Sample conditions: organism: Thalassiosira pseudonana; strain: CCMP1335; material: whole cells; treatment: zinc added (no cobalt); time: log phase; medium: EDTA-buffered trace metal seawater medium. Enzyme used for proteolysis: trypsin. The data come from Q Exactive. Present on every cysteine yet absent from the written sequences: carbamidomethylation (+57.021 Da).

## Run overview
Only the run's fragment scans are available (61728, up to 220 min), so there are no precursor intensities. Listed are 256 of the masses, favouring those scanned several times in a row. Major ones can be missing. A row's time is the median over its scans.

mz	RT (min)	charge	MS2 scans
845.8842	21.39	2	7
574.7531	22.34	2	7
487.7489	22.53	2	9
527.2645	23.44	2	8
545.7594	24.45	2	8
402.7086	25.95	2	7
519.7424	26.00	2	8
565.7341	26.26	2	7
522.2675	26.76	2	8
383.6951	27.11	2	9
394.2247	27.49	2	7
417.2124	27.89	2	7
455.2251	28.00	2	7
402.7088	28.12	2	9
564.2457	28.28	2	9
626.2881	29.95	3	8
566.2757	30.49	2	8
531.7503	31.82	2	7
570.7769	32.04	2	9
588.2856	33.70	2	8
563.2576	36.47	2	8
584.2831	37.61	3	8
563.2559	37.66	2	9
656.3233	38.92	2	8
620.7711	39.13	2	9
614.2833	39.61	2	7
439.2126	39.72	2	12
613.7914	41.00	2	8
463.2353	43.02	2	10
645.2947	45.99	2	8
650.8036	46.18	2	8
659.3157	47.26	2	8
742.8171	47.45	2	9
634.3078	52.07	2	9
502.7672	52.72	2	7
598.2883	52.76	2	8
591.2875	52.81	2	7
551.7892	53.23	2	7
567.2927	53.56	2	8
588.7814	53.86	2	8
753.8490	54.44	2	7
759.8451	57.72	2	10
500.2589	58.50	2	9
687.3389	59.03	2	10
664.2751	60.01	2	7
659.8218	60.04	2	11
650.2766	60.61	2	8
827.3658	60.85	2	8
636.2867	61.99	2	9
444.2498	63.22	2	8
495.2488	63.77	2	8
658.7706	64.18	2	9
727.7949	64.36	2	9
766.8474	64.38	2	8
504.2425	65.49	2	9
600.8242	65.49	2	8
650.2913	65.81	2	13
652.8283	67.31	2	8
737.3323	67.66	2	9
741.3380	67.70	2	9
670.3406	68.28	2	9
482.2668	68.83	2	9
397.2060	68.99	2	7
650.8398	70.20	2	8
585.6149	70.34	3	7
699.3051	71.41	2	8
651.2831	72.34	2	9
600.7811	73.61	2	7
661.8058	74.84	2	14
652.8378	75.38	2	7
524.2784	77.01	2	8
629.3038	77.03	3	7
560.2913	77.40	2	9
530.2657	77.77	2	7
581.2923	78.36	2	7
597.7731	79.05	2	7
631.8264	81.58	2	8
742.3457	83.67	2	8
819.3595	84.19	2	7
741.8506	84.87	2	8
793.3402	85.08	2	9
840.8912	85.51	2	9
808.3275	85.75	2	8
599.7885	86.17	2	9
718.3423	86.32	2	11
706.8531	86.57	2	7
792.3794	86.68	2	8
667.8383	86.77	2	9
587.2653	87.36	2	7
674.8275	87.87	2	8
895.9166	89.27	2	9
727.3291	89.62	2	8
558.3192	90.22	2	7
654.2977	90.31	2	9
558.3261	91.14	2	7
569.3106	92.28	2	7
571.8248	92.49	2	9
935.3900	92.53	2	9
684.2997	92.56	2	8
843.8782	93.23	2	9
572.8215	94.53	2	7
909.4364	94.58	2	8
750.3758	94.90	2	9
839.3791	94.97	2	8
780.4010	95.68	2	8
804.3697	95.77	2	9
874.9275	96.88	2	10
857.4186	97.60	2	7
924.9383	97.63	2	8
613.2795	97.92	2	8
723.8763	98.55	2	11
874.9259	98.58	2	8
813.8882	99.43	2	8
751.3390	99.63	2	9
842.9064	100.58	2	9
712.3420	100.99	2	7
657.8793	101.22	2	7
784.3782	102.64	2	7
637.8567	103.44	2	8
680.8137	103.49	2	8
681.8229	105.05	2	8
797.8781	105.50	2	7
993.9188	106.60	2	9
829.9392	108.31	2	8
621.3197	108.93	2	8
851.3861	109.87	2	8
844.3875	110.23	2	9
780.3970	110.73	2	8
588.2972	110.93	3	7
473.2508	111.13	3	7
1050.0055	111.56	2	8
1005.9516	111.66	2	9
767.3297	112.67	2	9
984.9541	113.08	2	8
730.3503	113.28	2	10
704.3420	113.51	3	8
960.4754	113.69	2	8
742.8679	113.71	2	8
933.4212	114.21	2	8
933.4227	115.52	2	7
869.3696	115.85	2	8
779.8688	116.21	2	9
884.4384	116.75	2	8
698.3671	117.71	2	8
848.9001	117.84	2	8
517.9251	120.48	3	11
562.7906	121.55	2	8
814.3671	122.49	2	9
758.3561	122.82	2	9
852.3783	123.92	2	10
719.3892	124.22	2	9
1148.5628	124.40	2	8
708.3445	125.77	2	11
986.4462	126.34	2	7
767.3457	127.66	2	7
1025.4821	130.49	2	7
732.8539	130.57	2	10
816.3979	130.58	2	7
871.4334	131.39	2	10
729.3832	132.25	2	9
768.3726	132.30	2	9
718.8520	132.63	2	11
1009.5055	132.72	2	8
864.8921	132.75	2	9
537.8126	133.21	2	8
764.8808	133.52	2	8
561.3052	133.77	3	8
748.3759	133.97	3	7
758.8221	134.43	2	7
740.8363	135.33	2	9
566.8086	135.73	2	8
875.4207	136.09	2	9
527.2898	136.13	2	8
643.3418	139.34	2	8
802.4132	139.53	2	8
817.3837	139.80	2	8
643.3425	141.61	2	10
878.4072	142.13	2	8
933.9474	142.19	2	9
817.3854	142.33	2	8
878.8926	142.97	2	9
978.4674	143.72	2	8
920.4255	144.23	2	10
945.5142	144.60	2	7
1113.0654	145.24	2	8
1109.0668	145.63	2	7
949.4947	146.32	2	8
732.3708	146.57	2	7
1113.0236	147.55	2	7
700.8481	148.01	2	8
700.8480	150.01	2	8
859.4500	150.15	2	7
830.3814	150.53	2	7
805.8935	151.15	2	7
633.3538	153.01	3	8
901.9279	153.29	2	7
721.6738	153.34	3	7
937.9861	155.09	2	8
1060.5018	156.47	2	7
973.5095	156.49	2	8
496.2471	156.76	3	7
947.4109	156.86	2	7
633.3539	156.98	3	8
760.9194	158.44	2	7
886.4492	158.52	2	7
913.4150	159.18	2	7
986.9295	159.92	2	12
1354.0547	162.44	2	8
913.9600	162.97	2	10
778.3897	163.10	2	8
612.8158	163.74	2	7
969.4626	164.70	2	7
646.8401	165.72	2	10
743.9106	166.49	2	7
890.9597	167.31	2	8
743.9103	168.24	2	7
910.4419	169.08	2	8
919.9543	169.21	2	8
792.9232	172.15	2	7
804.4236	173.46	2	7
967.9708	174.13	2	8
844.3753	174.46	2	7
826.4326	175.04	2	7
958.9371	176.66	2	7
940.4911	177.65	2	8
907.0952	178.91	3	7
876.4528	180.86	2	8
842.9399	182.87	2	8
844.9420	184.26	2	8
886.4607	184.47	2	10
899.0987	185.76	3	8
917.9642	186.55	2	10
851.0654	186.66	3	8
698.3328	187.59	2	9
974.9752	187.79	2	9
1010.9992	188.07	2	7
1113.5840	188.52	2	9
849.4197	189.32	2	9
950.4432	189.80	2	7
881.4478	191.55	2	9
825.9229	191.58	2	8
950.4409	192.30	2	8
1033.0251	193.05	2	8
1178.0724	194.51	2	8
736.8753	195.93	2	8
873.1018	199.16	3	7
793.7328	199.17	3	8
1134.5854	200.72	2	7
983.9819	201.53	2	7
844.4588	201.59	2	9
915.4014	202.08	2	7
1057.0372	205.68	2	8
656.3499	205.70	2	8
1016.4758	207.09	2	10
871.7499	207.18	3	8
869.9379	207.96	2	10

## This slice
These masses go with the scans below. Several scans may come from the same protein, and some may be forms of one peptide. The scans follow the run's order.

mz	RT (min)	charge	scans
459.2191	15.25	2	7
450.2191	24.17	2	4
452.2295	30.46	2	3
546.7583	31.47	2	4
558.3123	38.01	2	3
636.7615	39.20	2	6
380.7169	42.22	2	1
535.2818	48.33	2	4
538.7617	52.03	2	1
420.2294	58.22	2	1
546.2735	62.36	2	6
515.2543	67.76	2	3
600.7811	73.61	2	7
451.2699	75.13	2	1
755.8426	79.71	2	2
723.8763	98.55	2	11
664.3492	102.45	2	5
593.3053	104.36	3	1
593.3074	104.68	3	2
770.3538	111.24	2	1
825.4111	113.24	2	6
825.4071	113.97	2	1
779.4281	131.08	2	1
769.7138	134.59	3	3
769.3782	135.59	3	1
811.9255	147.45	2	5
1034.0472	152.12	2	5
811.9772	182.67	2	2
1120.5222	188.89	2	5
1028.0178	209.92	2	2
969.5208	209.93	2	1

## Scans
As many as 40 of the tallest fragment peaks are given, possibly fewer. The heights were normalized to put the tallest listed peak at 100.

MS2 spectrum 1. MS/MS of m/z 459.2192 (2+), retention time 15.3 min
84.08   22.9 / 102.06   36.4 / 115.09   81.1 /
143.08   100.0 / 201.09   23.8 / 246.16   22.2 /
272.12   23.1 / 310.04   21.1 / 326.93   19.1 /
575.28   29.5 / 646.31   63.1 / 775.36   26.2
Fragment annotation:
ion	m/z
y2 +AR	246.16
y5 +EAE	575.28
y6 +A	646.31
y7 +E	775.36
b2 +AA	143.08
b3 +E	272.12
a2	115.09
int AE	201.09
imm(E)	102.06
Best match: AAEAEAEAR
Certainty: high
Lower-ranked matches: none

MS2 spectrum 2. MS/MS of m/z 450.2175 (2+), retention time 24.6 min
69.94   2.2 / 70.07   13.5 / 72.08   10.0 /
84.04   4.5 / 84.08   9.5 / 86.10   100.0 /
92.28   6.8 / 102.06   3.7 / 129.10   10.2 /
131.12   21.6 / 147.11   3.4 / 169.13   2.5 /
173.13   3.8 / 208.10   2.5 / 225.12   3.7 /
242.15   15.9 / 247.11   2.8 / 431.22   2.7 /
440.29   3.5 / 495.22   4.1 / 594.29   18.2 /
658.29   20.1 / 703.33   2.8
Fragment annotation:
ion	m/z
y1 +K	147.11
y5	495.22
y6 +Y	658.29
b2 +IQ	242.15
y1-H2O	129.10
y5-CH4SO	431.22
y6-CH4SO	594.29
b2-NH3	225.12
imm(Q-NH3)	84.04
imm(K-NH3)	84.08
imm(L/I)	86.10
Best match: IQYGGSM[+15.9949]K
Certainty: fairly high
Lower-ranked matches: none

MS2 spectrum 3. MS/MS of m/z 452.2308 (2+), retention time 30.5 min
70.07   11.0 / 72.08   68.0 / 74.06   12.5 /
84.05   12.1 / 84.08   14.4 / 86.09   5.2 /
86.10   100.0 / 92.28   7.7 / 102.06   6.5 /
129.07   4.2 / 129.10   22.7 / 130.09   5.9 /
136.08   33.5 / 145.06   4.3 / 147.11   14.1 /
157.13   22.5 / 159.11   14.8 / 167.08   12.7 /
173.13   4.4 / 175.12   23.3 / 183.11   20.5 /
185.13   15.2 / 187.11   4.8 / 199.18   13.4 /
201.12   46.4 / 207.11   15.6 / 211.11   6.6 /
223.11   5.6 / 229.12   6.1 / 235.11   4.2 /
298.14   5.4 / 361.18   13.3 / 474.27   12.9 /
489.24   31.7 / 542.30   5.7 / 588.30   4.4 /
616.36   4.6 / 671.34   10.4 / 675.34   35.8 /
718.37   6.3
Fragment annotation:
ion	m/z
y1 +R	175.12
y3 +AD	361.18
y4 +Q	489.24
y6 +SV	675.34
b2 +EV	229.12
b2-H2O	211.11
b3-H2O	298.14
a1	102.06
a2	201.12
imm(V)	72.08
imm(E-H2O)	84.05
Best match: EVSVQADR
Certainty: high
Lower-ranked matches: none

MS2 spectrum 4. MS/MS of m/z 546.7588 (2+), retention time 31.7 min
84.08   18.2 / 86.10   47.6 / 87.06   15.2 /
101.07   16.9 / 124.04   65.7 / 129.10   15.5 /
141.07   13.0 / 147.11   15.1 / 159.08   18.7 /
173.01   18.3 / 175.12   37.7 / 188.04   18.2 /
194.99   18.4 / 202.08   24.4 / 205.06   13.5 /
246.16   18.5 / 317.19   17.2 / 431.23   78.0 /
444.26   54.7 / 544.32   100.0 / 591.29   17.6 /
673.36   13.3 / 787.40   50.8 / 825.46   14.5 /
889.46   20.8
Fragment annotation:
ion	m/z
y1 +R	175.12
y2 +A	246.16
y3 +A	317.19
y4 +N	431.23
y5 +I	544.32
y6 +E	673.36
y7 +N	787.40
b2 +AS	159.08
b2-H2O	141.07
imm(L/I)	86.10
imm(N)	87.06
Best match: ASM[+15.9949]NEINAAR
Certainty: high
Lower-ranked matches: none

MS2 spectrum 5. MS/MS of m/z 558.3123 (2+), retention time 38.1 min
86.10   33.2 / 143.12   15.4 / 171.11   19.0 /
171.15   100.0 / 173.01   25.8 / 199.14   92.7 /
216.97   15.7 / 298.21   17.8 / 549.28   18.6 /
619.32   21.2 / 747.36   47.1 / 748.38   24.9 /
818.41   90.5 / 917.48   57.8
Fragment annotation:
ion	m/z
y6	619.32
y8 +GA	747.36
y9 +A	818.41
y10 +V	917.48
b2 +VV	199.14
b3 +V	298.21
a2	171.15
int VA-CO	143.12
int VA	171.11
Best match: VVVAGATGQTGR
Certainty: fairly high
Lower-ranked matches: none

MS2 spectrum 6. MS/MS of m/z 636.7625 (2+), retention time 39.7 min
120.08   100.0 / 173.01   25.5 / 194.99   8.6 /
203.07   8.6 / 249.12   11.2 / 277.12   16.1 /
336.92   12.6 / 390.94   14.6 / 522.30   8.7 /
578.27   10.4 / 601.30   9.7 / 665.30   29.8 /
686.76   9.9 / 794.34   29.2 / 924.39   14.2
Fragment annotation:
ion	m/z
y5	578.27
y6 +S	665.30
y7 +E	794.34
b2 +SD	203.07
y6-CH4SO	601.30
int FE-CO	249.12
int FE	277.12
imm(F)	120.08
Best match: SDFEESGAM[+15.9949]QR
Certainty: fairly high
Lower-ranked matches: none

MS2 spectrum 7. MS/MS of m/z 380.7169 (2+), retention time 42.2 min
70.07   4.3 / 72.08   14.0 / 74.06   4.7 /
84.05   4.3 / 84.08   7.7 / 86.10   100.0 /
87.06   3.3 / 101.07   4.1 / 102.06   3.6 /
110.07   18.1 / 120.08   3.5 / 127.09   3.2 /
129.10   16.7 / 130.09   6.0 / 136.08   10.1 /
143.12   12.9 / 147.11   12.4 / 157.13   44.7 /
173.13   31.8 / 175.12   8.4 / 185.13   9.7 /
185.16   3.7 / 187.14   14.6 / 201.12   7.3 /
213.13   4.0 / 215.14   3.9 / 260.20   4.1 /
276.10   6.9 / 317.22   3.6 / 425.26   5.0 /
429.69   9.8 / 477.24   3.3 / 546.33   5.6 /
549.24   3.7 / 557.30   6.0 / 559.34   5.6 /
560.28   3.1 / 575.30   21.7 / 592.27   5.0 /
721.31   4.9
Fragment annotation:
ion	m/z
y1 +K	147.11
y2 +L	260.20
y3 +G	317.22
y5 +EE	575.30
b2 +AI	185.13
y1-H2O	129.10
y1-NH3	130.09
y5-H2O	557.30
a2	157.13
imm(E-H2O)	84.05
imm(K-NH3)	84.08
imm(L/I)	86.10
imm(E)	102.06
Best match: AIEEGLK at M+1
Certainty: fairly high
Lower-ranked matches: none

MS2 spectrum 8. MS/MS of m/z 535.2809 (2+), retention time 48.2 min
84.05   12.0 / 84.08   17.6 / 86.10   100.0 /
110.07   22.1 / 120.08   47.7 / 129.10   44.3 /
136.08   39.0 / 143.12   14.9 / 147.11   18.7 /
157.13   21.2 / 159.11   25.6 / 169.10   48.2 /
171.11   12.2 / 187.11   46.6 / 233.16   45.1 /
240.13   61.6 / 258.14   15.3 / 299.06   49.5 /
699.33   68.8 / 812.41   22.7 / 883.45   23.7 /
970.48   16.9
Fragment annotation:
ion	m/z
y1 +K	147.11
y6	699.33
y7 +I	812.41
y8 +A	883.45
y9 +S	970.48
b2 +VS	187.11
b3 +A	258.14
y1-H2O	129.10
b2-H2O	169.10
b3-H2O	240.13
a2	159.11
imm(Q-NH3)	84.05
imm(K-NH3)	84.08
imm(L/I)	86.10
imm(Y)	136.08
Best match: VSAISSQSYK
Certainty: high
Lower-ranked matches: none

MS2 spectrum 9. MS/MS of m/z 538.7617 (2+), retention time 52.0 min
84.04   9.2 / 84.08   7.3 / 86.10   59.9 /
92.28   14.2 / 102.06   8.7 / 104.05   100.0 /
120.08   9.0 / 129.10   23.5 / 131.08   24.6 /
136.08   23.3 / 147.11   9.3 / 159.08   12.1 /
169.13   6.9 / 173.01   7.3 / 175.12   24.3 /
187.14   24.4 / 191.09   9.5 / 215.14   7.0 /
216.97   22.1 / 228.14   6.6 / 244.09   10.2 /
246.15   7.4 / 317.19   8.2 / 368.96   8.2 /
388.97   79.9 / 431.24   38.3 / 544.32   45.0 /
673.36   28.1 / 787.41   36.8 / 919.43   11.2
Against scan 4, the neutral mass is about 15.99 Da lighter. Recurring here: scan 4's b2, y1, y2, y3, y4, y5, y6 and y7.
Fragment annotation:
ion	m/z
y1 +R	175.12
y2 +A	246.15
y3 +A	317.19
y4 +N	431.24
y5 +I	544.32
y6 +E	673.36
y7 +N	787.41
b2 +AS	159.08
a2	131.08
int IN	228.14
int NE	244.09
imm(E-H2O)	84.04
imm(L/I)	86.10
imm(E)	102.06
imm(M)	104.05
Best match: ASMNEINAAR
Certainty: high
Lower-ranked matches: none

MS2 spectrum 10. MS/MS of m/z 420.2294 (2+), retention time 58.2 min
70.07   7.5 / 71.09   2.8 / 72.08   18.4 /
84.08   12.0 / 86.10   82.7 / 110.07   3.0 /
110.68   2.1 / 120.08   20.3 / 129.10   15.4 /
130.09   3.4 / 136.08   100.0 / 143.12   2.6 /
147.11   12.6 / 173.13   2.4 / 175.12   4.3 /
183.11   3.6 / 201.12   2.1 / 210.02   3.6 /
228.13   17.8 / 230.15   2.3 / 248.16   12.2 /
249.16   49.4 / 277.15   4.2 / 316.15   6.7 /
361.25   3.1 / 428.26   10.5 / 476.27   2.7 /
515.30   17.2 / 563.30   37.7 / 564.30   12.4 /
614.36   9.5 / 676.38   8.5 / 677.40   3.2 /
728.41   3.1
Fragment annotation:
ion	m/z
y1 +K	147.11
y2 +T	248.16
y3 +L	361.25
y4 +D	476.27
y5 +S	563.30
y6 +I	676.38
b2 +YI	277.15
y1-H2O	129.10
y1-NH3	130.09
y2-H2O	230.15
a2	249.16
int IS-CO	173.13
int IS-H2O	183.11
int IS	201.12
int ISD	316.15
imm(K-NH3)	84.08
imm(L/I)	86.10
imm(Y)	136.08
Best match: YISDLTK
Certainty: high
Lower-ranked matches: none

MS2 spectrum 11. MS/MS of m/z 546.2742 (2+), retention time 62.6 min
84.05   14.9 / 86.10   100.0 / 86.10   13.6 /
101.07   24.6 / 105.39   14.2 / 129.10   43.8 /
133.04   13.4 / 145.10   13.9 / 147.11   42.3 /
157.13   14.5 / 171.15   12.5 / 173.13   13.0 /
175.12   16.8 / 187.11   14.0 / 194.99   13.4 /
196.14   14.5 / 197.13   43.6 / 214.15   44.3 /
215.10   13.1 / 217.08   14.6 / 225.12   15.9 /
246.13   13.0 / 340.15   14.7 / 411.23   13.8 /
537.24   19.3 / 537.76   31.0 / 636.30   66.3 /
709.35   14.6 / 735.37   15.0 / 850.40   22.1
Fragment annotation:
ion	m/z
y1 +K	147.11
y4 +CET	537.24
y5 +V	636.30
y6 +V	735.37
y7 +D	850.40
y1-H2O	129.10
b2-NH3	225.12
b3-NH3	340.15
a1	101.07
a2	214.15
precursor-NH3++	537.76
int DV-CO	187.11
int DV	215.10
imm(E-H2O)	84.05
imm(L/I)	86.10
imm(C(cam))	133.04
Best match: QLDVVCETK
Certainty: high
Lower-ranked matches: none

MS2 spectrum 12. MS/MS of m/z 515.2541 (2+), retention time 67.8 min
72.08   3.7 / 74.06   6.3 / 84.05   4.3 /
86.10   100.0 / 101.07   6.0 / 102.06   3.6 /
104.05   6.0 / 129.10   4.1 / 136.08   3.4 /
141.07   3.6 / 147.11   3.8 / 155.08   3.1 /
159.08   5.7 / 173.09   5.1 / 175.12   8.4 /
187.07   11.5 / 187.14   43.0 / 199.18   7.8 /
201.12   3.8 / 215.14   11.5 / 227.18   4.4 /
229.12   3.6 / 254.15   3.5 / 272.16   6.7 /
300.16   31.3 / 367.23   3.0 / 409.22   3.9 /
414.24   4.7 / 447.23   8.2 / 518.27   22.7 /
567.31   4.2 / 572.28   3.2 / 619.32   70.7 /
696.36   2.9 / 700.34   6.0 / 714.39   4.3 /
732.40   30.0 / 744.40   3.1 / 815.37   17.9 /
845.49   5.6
Fragment annotation:
ion	m/z
y1 +R	175.12
y3 +YA	409.22
y4 +Y	572.28
y5 +Q	700.34
y6 +D	815.37
b2 +TL	215.14
a1	74.06
a2	187.14
int LD-CO	201.12
int LD	229.12
imm(Q-NH3)	84.05
imm(L/I)	86.10
imm(Q)	101.07
imm(Y)	136.08
Best match: TLDQYYAR
Certainty: high
Lower-ranked matches: none

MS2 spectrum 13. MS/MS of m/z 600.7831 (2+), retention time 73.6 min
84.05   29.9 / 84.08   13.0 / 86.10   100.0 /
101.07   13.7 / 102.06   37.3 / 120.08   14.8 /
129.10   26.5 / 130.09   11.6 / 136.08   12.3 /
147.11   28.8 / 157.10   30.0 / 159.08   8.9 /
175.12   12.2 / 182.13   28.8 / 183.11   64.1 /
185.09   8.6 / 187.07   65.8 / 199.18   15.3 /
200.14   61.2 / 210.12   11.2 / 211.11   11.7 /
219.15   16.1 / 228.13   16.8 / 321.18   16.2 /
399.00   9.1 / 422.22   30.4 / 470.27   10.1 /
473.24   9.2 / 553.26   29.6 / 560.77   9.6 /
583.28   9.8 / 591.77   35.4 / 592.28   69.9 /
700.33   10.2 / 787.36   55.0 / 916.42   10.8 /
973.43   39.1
Fragment annotation:
ion	m/z
y1 +K	147.11
y3 +SS	321.18
y4 +T	422.22
y5 +M	553.26
y6 +F	700.33
y7 +S	787.36
y8 +E	916.42
y9 +G	973.43
b2 +QV	228.13
y1-H2O	129.10
y1-NH3	130.09
b2-H2O	210.12
b2-NH3	211.11
a1	101.07
a2	200.14
precursor-H2O++	591.77
precursor-NH3++	592.28
int VG	157.10
int GE-CO	159.08
int GE	187.07
imm(E-H2O)	84.05
imm(K-NH3)	84.08
imm(E)	102.06
imm(F)	120.08
Best match: QVGESFMTSSK
Certainty: high
Lower-ranked matches: none

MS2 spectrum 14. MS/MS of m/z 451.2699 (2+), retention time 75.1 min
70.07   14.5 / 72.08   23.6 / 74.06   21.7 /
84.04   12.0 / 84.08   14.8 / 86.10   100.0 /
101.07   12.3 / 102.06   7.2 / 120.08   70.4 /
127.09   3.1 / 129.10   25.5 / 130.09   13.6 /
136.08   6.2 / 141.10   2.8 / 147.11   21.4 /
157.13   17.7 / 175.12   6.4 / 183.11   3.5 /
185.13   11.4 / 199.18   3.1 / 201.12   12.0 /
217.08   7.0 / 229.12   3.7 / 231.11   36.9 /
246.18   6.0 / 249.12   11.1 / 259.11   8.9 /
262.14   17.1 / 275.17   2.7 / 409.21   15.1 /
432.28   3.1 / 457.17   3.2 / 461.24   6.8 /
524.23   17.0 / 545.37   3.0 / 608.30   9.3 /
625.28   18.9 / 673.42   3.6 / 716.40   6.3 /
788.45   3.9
Fragment annotation:
ion	m/z
y1 +K	147.11
y2 +V	246.18
y4 +SV	432.28
y5 +L	545.37
y6 +Q	673.42
y7 +D	788.45
b2 +LD	229.12
y1-H2O	129.10
y1-NH3	130.09
a2	201.12
imm(V)	72.08
imm(Q-NH3)	84.04
imm(K-NH3)	84.08
imm(L/I)	86.10
imm(Q)	101.07
Best match: LDQLSVVK
Certainty: fairly high
Lower-ranked matches: none

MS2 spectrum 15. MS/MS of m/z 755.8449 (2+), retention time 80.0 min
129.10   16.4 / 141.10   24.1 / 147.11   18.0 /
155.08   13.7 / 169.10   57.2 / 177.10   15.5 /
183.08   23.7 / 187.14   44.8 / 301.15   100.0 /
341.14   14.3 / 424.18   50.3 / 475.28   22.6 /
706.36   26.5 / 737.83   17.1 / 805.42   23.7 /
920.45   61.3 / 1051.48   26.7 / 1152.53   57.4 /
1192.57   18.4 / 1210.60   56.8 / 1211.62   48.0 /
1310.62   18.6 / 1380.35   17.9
Fragment annotation:
ion	m/z
y1 +K	147.11
y4 +SQL	475.28
y6 +CA	706.36
y7 +V	805.42
y8 +D	920.45
y9 +M	1051.48
y10 +T	1152.53
y12 +GT	1310.62
y1-H2O	129.10
b2-H2O	183.08
b4-H2O	341.14
Best match: EAGTTMDVCASQLK
Certainty: high
Lower-ranked matches: none

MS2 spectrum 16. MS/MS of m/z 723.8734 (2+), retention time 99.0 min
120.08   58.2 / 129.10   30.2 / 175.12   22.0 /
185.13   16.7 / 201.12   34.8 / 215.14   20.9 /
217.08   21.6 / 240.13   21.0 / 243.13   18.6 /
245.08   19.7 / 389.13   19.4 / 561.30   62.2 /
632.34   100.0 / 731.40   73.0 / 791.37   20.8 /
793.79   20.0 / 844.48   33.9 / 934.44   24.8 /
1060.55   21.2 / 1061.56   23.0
Fragment annotation:
ion	m/z
y1 +R	175.12
y5	561.30
y6 +A	632.34
y7 +V	731.40
b2 +IS	201.12
b3-H2O	240.13
int TL	215.14
int DT	217.08
int EI	243.13
int ED	245.08
Best match: ISGEDTLVAGEISR
Certainty: high
Lower-ranked matches: none

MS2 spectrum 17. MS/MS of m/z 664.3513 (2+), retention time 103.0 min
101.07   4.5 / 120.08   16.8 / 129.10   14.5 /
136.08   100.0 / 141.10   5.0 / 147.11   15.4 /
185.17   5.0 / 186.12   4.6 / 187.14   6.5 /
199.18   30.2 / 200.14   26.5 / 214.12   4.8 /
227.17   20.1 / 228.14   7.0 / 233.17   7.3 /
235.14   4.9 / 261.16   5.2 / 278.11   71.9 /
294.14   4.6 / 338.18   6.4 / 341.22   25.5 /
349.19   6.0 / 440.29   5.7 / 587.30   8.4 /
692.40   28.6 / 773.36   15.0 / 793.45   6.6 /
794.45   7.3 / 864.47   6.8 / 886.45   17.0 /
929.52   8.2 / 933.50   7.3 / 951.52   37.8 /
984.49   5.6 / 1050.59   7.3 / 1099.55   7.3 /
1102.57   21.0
Fragment annotation:
ion	m/z
y1 +K	147.11
y6	692.40
y7 +T	793.45
y9 +SA	951.52
y10 +V	1050.59
b3 +GGY	278.11
y1-H2O	129.10
y9-H2O	933.50
imm(F)	120.08
imm(Y)	136.08
Best match: GGYVSATPTFTVK
Certainty: high
Lower-ranked matches: none

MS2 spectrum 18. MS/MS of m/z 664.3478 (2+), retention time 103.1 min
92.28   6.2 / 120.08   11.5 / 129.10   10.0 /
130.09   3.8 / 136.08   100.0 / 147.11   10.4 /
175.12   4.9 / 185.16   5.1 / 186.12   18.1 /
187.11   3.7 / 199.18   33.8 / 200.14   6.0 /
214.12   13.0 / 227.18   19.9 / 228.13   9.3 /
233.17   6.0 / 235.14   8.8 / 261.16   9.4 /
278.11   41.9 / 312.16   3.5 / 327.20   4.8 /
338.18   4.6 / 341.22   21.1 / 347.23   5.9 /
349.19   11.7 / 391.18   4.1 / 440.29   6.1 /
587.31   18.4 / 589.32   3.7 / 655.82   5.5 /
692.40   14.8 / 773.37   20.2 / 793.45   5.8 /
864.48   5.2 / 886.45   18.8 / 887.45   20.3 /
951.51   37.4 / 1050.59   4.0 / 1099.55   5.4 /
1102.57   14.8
Same precursor as scan 17 and at about the same time. Recurring here: scan 17's b3, y1, y6, y7, y9 and y10.
Fragment annotation:
ion	m/z
y1 +K	147.11
y3 +TV	347.23
y6 +PTF	692.40
y7 +T	793.45
y8 +A	864.48
y9 +S	951.51
y10 +V	1050.59
b3 +GGY	278.11
y1-H2O	129.10
y1-NH3	130.09
int VS	187.11
imm(F)	120.08
imm(Y)	136.08
Best match: GGYVSATPTFTVK
Certainty: high
Lower-ranked matches: none
Probably co-isolated: IINVIGEPVDEK, 2+, precursor 663.37. Ions: b2 227.18, b3 341.22, y3 391.18, b4 440.29, y5 587.31, y7 773.37, y8 886.45

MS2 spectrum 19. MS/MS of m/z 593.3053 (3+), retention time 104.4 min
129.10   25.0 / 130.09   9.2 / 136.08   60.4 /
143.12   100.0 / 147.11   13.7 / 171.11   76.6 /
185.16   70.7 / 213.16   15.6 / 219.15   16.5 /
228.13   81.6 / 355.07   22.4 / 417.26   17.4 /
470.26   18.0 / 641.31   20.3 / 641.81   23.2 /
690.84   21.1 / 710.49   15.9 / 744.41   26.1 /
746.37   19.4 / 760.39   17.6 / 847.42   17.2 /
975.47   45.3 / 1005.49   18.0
Fragment annotation:
ion	m/z
y1 +K	147.11
y3 +NR	417.26
y6 +DID	760.39
y7 +S	847.42
y9 +GT	1005.49
y11++ +FE	641.31
y12++ +V	690.84
b2 +AV	171.11
y1-H2O	129.10
y1-NH3	130.09
y13-NH3++	746.37
a2	143.12
int VQ	228.13
y11++ M+1	641.81
Best match: AVVQVFEGTSDIDNRK
Certainty: high
Lower-ranked matches: none

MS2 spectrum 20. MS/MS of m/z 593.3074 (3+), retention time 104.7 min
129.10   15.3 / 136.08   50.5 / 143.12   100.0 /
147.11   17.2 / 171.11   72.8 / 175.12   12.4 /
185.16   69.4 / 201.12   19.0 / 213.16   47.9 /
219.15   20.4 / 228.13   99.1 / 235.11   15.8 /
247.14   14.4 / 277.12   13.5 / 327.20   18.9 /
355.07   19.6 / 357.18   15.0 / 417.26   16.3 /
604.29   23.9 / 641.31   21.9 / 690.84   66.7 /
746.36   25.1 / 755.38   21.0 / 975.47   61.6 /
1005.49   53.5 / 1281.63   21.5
Same precursor as scan 19 and at about the same time. Recurring here: that scan's b2, y1, y3, y9, y11++ and y12++.
Fragment annotation:
ion	m/z
y1 +K	147.11
y3 +NR	417.26
y9	1005.49
y11 +FE	1281.63
y11++	641.31
y12++ +V	690.84
b2 +AV	171.11
y1-H2O	129.10
y13-NH3++	746.36
a2	143.12
int VF-CO	219.15
int VQ	228.13
int VF	247.14
int FE	277.12
int VVQ	327.20
Best match: AVVQVFEGTSDIDNRK
Certainty: fairly high
Lower-ranked matches: none

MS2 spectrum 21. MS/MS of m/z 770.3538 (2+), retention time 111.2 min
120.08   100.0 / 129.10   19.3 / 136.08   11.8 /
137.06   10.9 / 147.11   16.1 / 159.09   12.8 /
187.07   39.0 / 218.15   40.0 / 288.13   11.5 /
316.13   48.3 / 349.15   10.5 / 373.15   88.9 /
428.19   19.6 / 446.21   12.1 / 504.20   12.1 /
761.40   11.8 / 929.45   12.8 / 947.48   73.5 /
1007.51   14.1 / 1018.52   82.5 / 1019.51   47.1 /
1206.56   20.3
Fragment annotation:
ion	m/z
y1 +K	147.11
y2 +A	218.15
y7	761.40
y9 +GE	947.48
y10 +A	1018.52
y12 +GM	1206.56
b2 +EG	187.07
y1-H2O	129.10
y9-H2O	929.45
b3-H2O	316.13
b4-H2O	373.15
b5-H2O	504.20
imm(F)	120.08
Best match: EGFGMAGEDSELVAK
Certainty: high
Lower-ranked matches: none

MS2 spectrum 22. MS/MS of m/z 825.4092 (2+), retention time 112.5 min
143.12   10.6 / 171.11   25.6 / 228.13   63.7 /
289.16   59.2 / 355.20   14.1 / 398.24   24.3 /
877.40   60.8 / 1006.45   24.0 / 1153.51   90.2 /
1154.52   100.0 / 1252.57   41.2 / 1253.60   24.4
Against scan 19, the neutral mass is about 128.09 Da lighter. Recurring here: that scan's b2. Moved by the same mass: scan 19's y3 to 289.16 (y2 here), y9 to 877.40 (y8 here).
Fragment annotation:
ion	m/z
y2 +NR	289.16
y8	877.40
y9 +E	1006.45
y10 +F	1153.51
y11 +V	1252.57
b2 +AV	171.11
b4 +VQ	398.24
a2	143.12
int VQ	228.13
Best match: AVVQVFEGTSDIDNR
Certainty: fairly high
Lower-ranked matches: none

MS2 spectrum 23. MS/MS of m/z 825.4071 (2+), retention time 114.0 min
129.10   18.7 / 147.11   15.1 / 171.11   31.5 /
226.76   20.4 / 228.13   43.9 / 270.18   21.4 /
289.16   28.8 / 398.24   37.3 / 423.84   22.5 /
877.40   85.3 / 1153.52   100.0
Same precursor as scan 22. The peaks in common include scan 22's b2, b4, y2, y8 and y10.
Fragment annotation:
ion	m/z
y2 +NR	289.16
y8	877.40
y10 +FE	1153.52
b2 +AV	171.11
b3 +V	270.18
b4 +Q	398.24
int VQ	228.13
Best match: AVVQVFEGTSDIDNR
Certainty: fairly high
Lower-ranked matches: none

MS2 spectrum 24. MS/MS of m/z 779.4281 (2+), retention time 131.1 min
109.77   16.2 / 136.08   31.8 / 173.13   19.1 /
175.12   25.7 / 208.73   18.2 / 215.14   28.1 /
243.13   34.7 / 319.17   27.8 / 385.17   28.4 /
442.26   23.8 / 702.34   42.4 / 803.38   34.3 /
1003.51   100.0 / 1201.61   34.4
Fragment annotation:
ion	m/z
y1 +R	175.12
y6	702.34
y7 +T	803.38
y9 +SL	1003.51
b4	442.26
a2	173.13
int LT	215.14
Best match: LSQLLSLTPAETER
Certainty: fairly high
Lower-ranked matches: none

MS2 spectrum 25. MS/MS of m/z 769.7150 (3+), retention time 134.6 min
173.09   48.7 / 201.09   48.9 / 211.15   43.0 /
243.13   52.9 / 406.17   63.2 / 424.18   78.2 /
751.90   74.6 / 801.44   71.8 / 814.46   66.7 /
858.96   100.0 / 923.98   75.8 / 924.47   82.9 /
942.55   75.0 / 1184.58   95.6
Fragment annotation:
ion	m/z
y8	814.46
y9 +K	942.55
y14++	751.90
y15++ +V	801.44
y16++ +D	858.96
y17++ +M	924.47
b2 +EA	201.09
a2	173.09
int Q[+0.9840]L	243.13
Best match: EAGTTMDVCASQ[+0.9840]LKPAADILSK
Certainty: medium
Lower-ranked matches: EAGTTMDVCASQLKPAADILSK at M+1 - very low

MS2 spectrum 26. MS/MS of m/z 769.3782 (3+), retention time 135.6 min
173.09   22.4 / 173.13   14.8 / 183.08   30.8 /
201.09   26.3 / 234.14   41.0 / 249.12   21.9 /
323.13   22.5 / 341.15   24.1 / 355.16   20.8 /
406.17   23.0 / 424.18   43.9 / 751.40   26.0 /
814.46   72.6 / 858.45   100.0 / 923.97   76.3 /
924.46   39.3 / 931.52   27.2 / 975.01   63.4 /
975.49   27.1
Fragment annotation:
ion	m/z
y2 +SK	234.14
y8	814.46
y14++	751.40
y16++ +DV	858.45
y17++ +M	923.97
b2 +EA	201.09
b2-H2O	183.08
b4-H2O	341.15
a2	173.09
int PAAD	355.16
Best match: EAGTTMDVCASQLKPAADILSK
Certainty: fairly high
Lower-ranked matches: none

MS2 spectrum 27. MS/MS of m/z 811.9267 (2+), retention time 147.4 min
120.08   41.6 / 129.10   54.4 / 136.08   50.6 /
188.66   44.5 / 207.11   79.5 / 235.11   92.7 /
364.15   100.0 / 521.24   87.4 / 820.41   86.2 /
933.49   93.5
Fragment annotation:
ion	m/z
y8	820.41
y9 +L	933.49
b2 +YA	235.11
b3 +E	364.15
a2	207.11
imm(Y)	136.08
Best match: YAEIVNLTLGDGTTR
Certainty: fairly high
Lower-ranked matches: none

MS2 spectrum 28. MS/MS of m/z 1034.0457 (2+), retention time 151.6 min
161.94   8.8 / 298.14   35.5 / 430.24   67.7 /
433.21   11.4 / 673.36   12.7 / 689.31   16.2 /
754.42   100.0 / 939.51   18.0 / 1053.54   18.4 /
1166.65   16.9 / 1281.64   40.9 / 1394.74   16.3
Fragment annotation:
ion	m/z
y4	430.24
y7 +PIN	754.42
y9 +GQ	939.51
y10 +N	1053.54
y11 +I	1166.65
y12 +D	1281.64
y13 +L	1394.74
b6	673.36
int PEA	298.14
int PEAYLD	689.31
Best match: VLPEAYLDINGQPINPSAR
Certainty: fairly high
Lower-ranked matches: none

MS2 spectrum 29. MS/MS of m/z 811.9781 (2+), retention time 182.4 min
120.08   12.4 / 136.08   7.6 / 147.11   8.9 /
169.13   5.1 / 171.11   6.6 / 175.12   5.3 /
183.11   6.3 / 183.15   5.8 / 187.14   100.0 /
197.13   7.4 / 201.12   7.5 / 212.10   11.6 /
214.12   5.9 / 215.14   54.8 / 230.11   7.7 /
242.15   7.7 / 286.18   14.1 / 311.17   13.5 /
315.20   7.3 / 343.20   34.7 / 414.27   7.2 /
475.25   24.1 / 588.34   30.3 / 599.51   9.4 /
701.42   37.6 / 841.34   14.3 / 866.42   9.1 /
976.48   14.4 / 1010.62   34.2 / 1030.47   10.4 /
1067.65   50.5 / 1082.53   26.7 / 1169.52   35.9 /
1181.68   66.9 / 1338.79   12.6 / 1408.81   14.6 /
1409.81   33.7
Fragment annotation:
ion	m/z
y1 +K	147.11
y4 +DNV	475.25
y5 +L	588.34
y6 +I	701.42
y9 +PLV	1010.62
y10 +G	1067.65
y11 +N	1181.68
y14 +AGV	1408.81
b2 +TI	215.14
b3 +A	286.18
b4 +G	343.20
b2-H2O	197.13
a2	187.14
a4	315.20
int VN	214.12
int IAG	242.15
Best match: TIAGVNGPLVILDNVK
Certainty: high
Lower-ranked matches: none

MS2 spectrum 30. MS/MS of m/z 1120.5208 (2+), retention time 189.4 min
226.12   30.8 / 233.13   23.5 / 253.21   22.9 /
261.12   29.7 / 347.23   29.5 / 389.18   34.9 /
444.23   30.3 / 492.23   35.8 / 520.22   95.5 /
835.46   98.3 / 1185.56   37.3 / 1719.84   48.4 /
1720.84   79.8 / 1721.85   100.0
Fragment annotation:
ion	m/z
y3 +TVK	347.23
y7	835.46
y14	1719.84
b2 +YP	261.12
b4 +GA	389.18
b5 +M	520.22
a2	233.13
a5	492.23
int PGA	226.12
y14 M+1	1720.84
y14 M+2	1721.85
Best match: YPGAMPYFFSQDPDYITVK at M+1
Certainty: fairly high
Lower-ranked matches: none

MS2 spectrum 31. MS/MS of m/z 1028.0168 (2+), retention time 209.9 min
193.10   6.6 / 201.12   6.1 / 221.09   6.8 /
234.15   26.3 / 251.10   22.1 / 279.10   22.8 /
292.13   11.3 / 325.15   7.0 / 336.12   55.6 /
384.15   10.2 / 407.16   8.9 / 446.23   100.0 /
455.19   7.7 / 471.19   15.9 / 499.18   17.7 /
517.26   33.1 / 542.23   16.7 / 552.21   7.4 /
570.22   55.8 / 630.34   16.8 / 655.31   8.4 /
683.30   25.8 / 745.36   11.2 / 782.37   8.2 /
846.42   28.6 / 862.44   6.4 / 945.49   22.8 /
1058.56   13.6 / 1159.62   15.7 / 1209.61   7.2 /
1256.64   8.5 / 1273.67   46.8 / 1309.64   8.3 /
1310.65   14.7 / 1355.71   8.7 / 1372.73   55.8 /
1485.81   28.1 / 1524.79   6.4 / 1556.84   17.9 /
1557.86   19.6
Fragment annotation:
ion	m/z
y2 +SK	234.15
y4 +PD	446.23
y5 +A	517.26
y6 +L	630.34
y7 +D	745.36
y8 +T	846.42
y9 +V	945.49
y10 +L	1058.56
y11 +T	1159.62
y12 +N	1273.67
y13 +V	1372.73
y14 +I	1485.81
y15 +A	1556.84
b2 +DY	279.10
b3 +G	336.12
b4 +Y	499.18
b5 +A	570.22
b6 +I	683.30
b7 +V	782.37
b11	1209.61
b12 +T	1310.65
y12-NH3	1256.64
y13-NH3	1355.71
b5-H2O	552.21
a2	251.10
a4	471.19
a5	542.23
a6	655.31
int YG-CO	193.10
int VT	201.12
int YG	221.09
int GYA	292.13
int YGY	384.15
int YGYA	455.19
y15 M+1	1557.86
Best match: DYGYAIVNTLVTDLAPDSK
Certainty: high
Lower-ranked matches: none

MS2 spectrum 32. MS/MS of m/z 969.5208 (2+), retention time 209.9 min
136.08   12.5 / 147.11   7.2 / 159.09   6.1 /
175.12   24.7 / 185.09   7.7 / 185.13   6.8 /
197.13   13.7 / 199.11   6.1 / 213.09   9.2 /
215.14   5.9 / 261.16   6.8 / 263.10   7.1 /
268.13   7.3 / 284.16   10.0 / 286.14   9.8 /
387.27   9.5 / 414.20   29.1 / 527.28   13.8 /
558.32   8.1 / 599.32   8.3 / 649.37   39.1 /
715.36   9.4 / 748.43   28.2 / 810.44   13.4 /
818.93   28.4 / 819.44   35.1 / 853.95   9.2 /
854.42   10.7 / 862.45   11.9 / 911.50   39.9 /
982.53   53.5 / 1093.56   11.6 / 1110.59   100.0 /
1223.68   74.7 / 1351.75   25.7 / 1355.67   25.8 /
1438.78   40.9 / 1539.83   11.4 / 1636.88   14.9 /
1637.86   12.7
Fragment annotation:
ion	m/z
y1 +R	175.12
y3 +VI	387.27
y5 +FD	649.37
y6 +V	748.43
y7 +Y	911.50
y8 +A	982.53
y9 +Q	1110.59
y10 +I	1223.68
y11 +Q	1351.75
y12 +S	1438.78
y13 +T	1539.83
y14 +P	1636.88
y14++	818.93
y15++ +S	862.45
b2 +LT	215.14
b7	715.36
y9-NH3	1093.56
y15-NH3++	853.95
b2-H2O	197.13
b3-H2O	284.16
b8-H2O	810.44
int SP	185.09
int PT	199.11
int FD	263.10
int TSP-H2O	268.13
int TSP	286.14
int PTSQ	414.20
int PTSQI	527.28
imm(Y)	136.08
y14++ M+1	819.44
Best match: LTSPTSQIQAYVFDVIR
Certainty: high
Lower-ranked matches: none

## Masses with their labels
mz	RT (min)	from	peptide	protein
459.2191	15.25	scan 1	AAEAEAEAR	Band 7 domain-containing protein (B8C1Y2)
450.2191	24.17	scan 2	IQYGGSM[+15.9949]K	TPI2
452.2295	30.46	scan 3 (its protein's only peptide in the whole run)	EVSVQADR	Gfo/Idh/MocA-like oxidoreductase N-terminal domain-containing protein (B8BW74) (rests on one peptide)
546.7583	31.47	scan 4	ASM[+15.9949]NEINAAR	Band 7 domain-containing protein (B8C1Y2)
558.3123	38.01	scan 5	VVVAGATGQTGR	NAD(P)-binding domain-containing protein (B8CFY7)
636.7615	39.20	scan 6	SDFEESGAM[+15.9949]QR	VAT1
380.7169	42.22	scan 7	AIEEGLK at M+1	TPI2
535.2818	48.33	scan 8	VSAISSQSYK	Aminotransferase (B8LE80)
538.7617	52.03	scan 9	ASMNEINAAR	Band 7 domain-containing protein (B8C1Y2)
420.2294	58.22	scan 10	YISDLTK	Ornithine cyclodeaminase (B8BQZ0)
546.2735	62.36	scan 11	QLDVVCETK	Band 7 domain-containing protein (B8C1Y2)
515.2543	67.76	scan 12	TLDQYYAR	VAT1
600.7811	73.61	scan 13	QVGESFMTSSK	Band 7 domain-containing protein (B8C1Y2)
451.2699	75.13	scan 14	LDQLSVVK	VAT1
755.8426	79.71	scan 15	EAGTTMDVCASQLK	TPI2
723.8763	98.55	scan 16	ISGEDTLVAGEISR	NAD(P)-binding domain-containing protein (B8CFY7)
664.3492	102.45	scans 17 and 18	GGYVSATPTFTVK	Ornithine cyclodeaminase (B8BQZ0)
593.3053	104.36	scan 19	AVVQVFEGTSDIDNRK	VAT1
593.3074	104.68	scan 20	AVVQVFEGTSDIDNRK	VAT1
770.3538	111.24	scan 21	EGFGMAGEDSELVAK	TPI2
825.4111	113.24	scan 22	AVVQVFEGTSDIDNR	VAT1
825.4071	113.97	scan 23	AVVQVFEGTSDIDNR	VAT1
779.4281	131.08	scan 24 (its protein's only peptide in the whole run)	LSQLLSLTPAETER	RPN5 (rests on one peptide)
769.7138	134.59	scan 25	EAGTTMDVCASQ[+0.9840]LKPAADILSK (uncertain)	TPI2
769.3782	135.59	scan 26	EAGTTMDVCASQLKPAADILSK	TPI2
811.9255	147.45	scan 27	YAEIVNLTLGDGTTR	VAT1
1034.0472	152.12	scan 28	VLPEAYLDINGQPINPSAR	VAT1
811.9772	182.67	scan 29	TIAGVNGPLVILDNVK	VAT1
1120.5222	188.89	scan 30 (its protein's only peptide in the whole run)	YPGAMPYFFSQDPDYITVK at M+1	Gfo/Idh/MocA-like oxidoreductase N-terminal domain-containing protein (B8BW74) (rests on one peptide)
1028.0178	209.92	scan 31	DYGYAIVNTLVTDLAPDSK	Band 7 domain-containing protein (B8C1Y2)
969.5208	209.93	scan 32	LTSPTSQIQAYVFDVIR	Band 7 domain-containing protein (B8C1Y2)

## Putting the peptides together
- Scans 1, 4, 9, 11, 13, 31 and 32: 6 peptides of Band 7 domain-containing protein (THAPSDRAFT_40630, B8C1Y2, Thalassiosira pseudonana). These scans cover residues 61-69, 98-114, 146-164, 167-176, 196-204 and 277-287 of its 293 residues.
- Scans 2, 7, 15, 21, 25 and 26: 5 peptides of Triosephosphate isomerase (TPI2, B5YLS7, Thalassiosira pseudonana). These scans cover residues 121-135, 140-146, 159-180 and 232-239 of its 276 residues.
- Scans 3 and 30: 2 peptides of Gfo/Idh/MocA-like oxidoreductase N-terminal domain-containing protein (THAPSDRAFT_21972, B8BW74, Thalassiosira pseudonana). These scans cover residues 265-272 and 311-329 of its 370 residues.
- Scans 5 and 16: 2 peptides of NAD(P)-binding domain-containing protein (THAPSDRAFT_25787, B8CFY7, Thalassiosira pseudonana). These scans cover residues 81-92 and 275-288 of its 327 residues.
- Scans 6, 12, 14, 19, 20, 22, 23, 27, 28 and 29: 8 peptides of Vacuolar proton pump subunit B (VAT1, B8C0L1, Thalassiosira pseudonana). These scans cover residues 16-23, 35-50, 54-68, 80-95, 131-149, 231-241 and 484-491 of its 506 residues.
- Scans 10, 17 and 18: 2 peptides of Ornithine cyclodeaminase (THAPSDRAFT_260953, B8BQZ0, Thalassiosira pseudonana). These scans cover residues 97-109 and 283-289 of its 357 residues.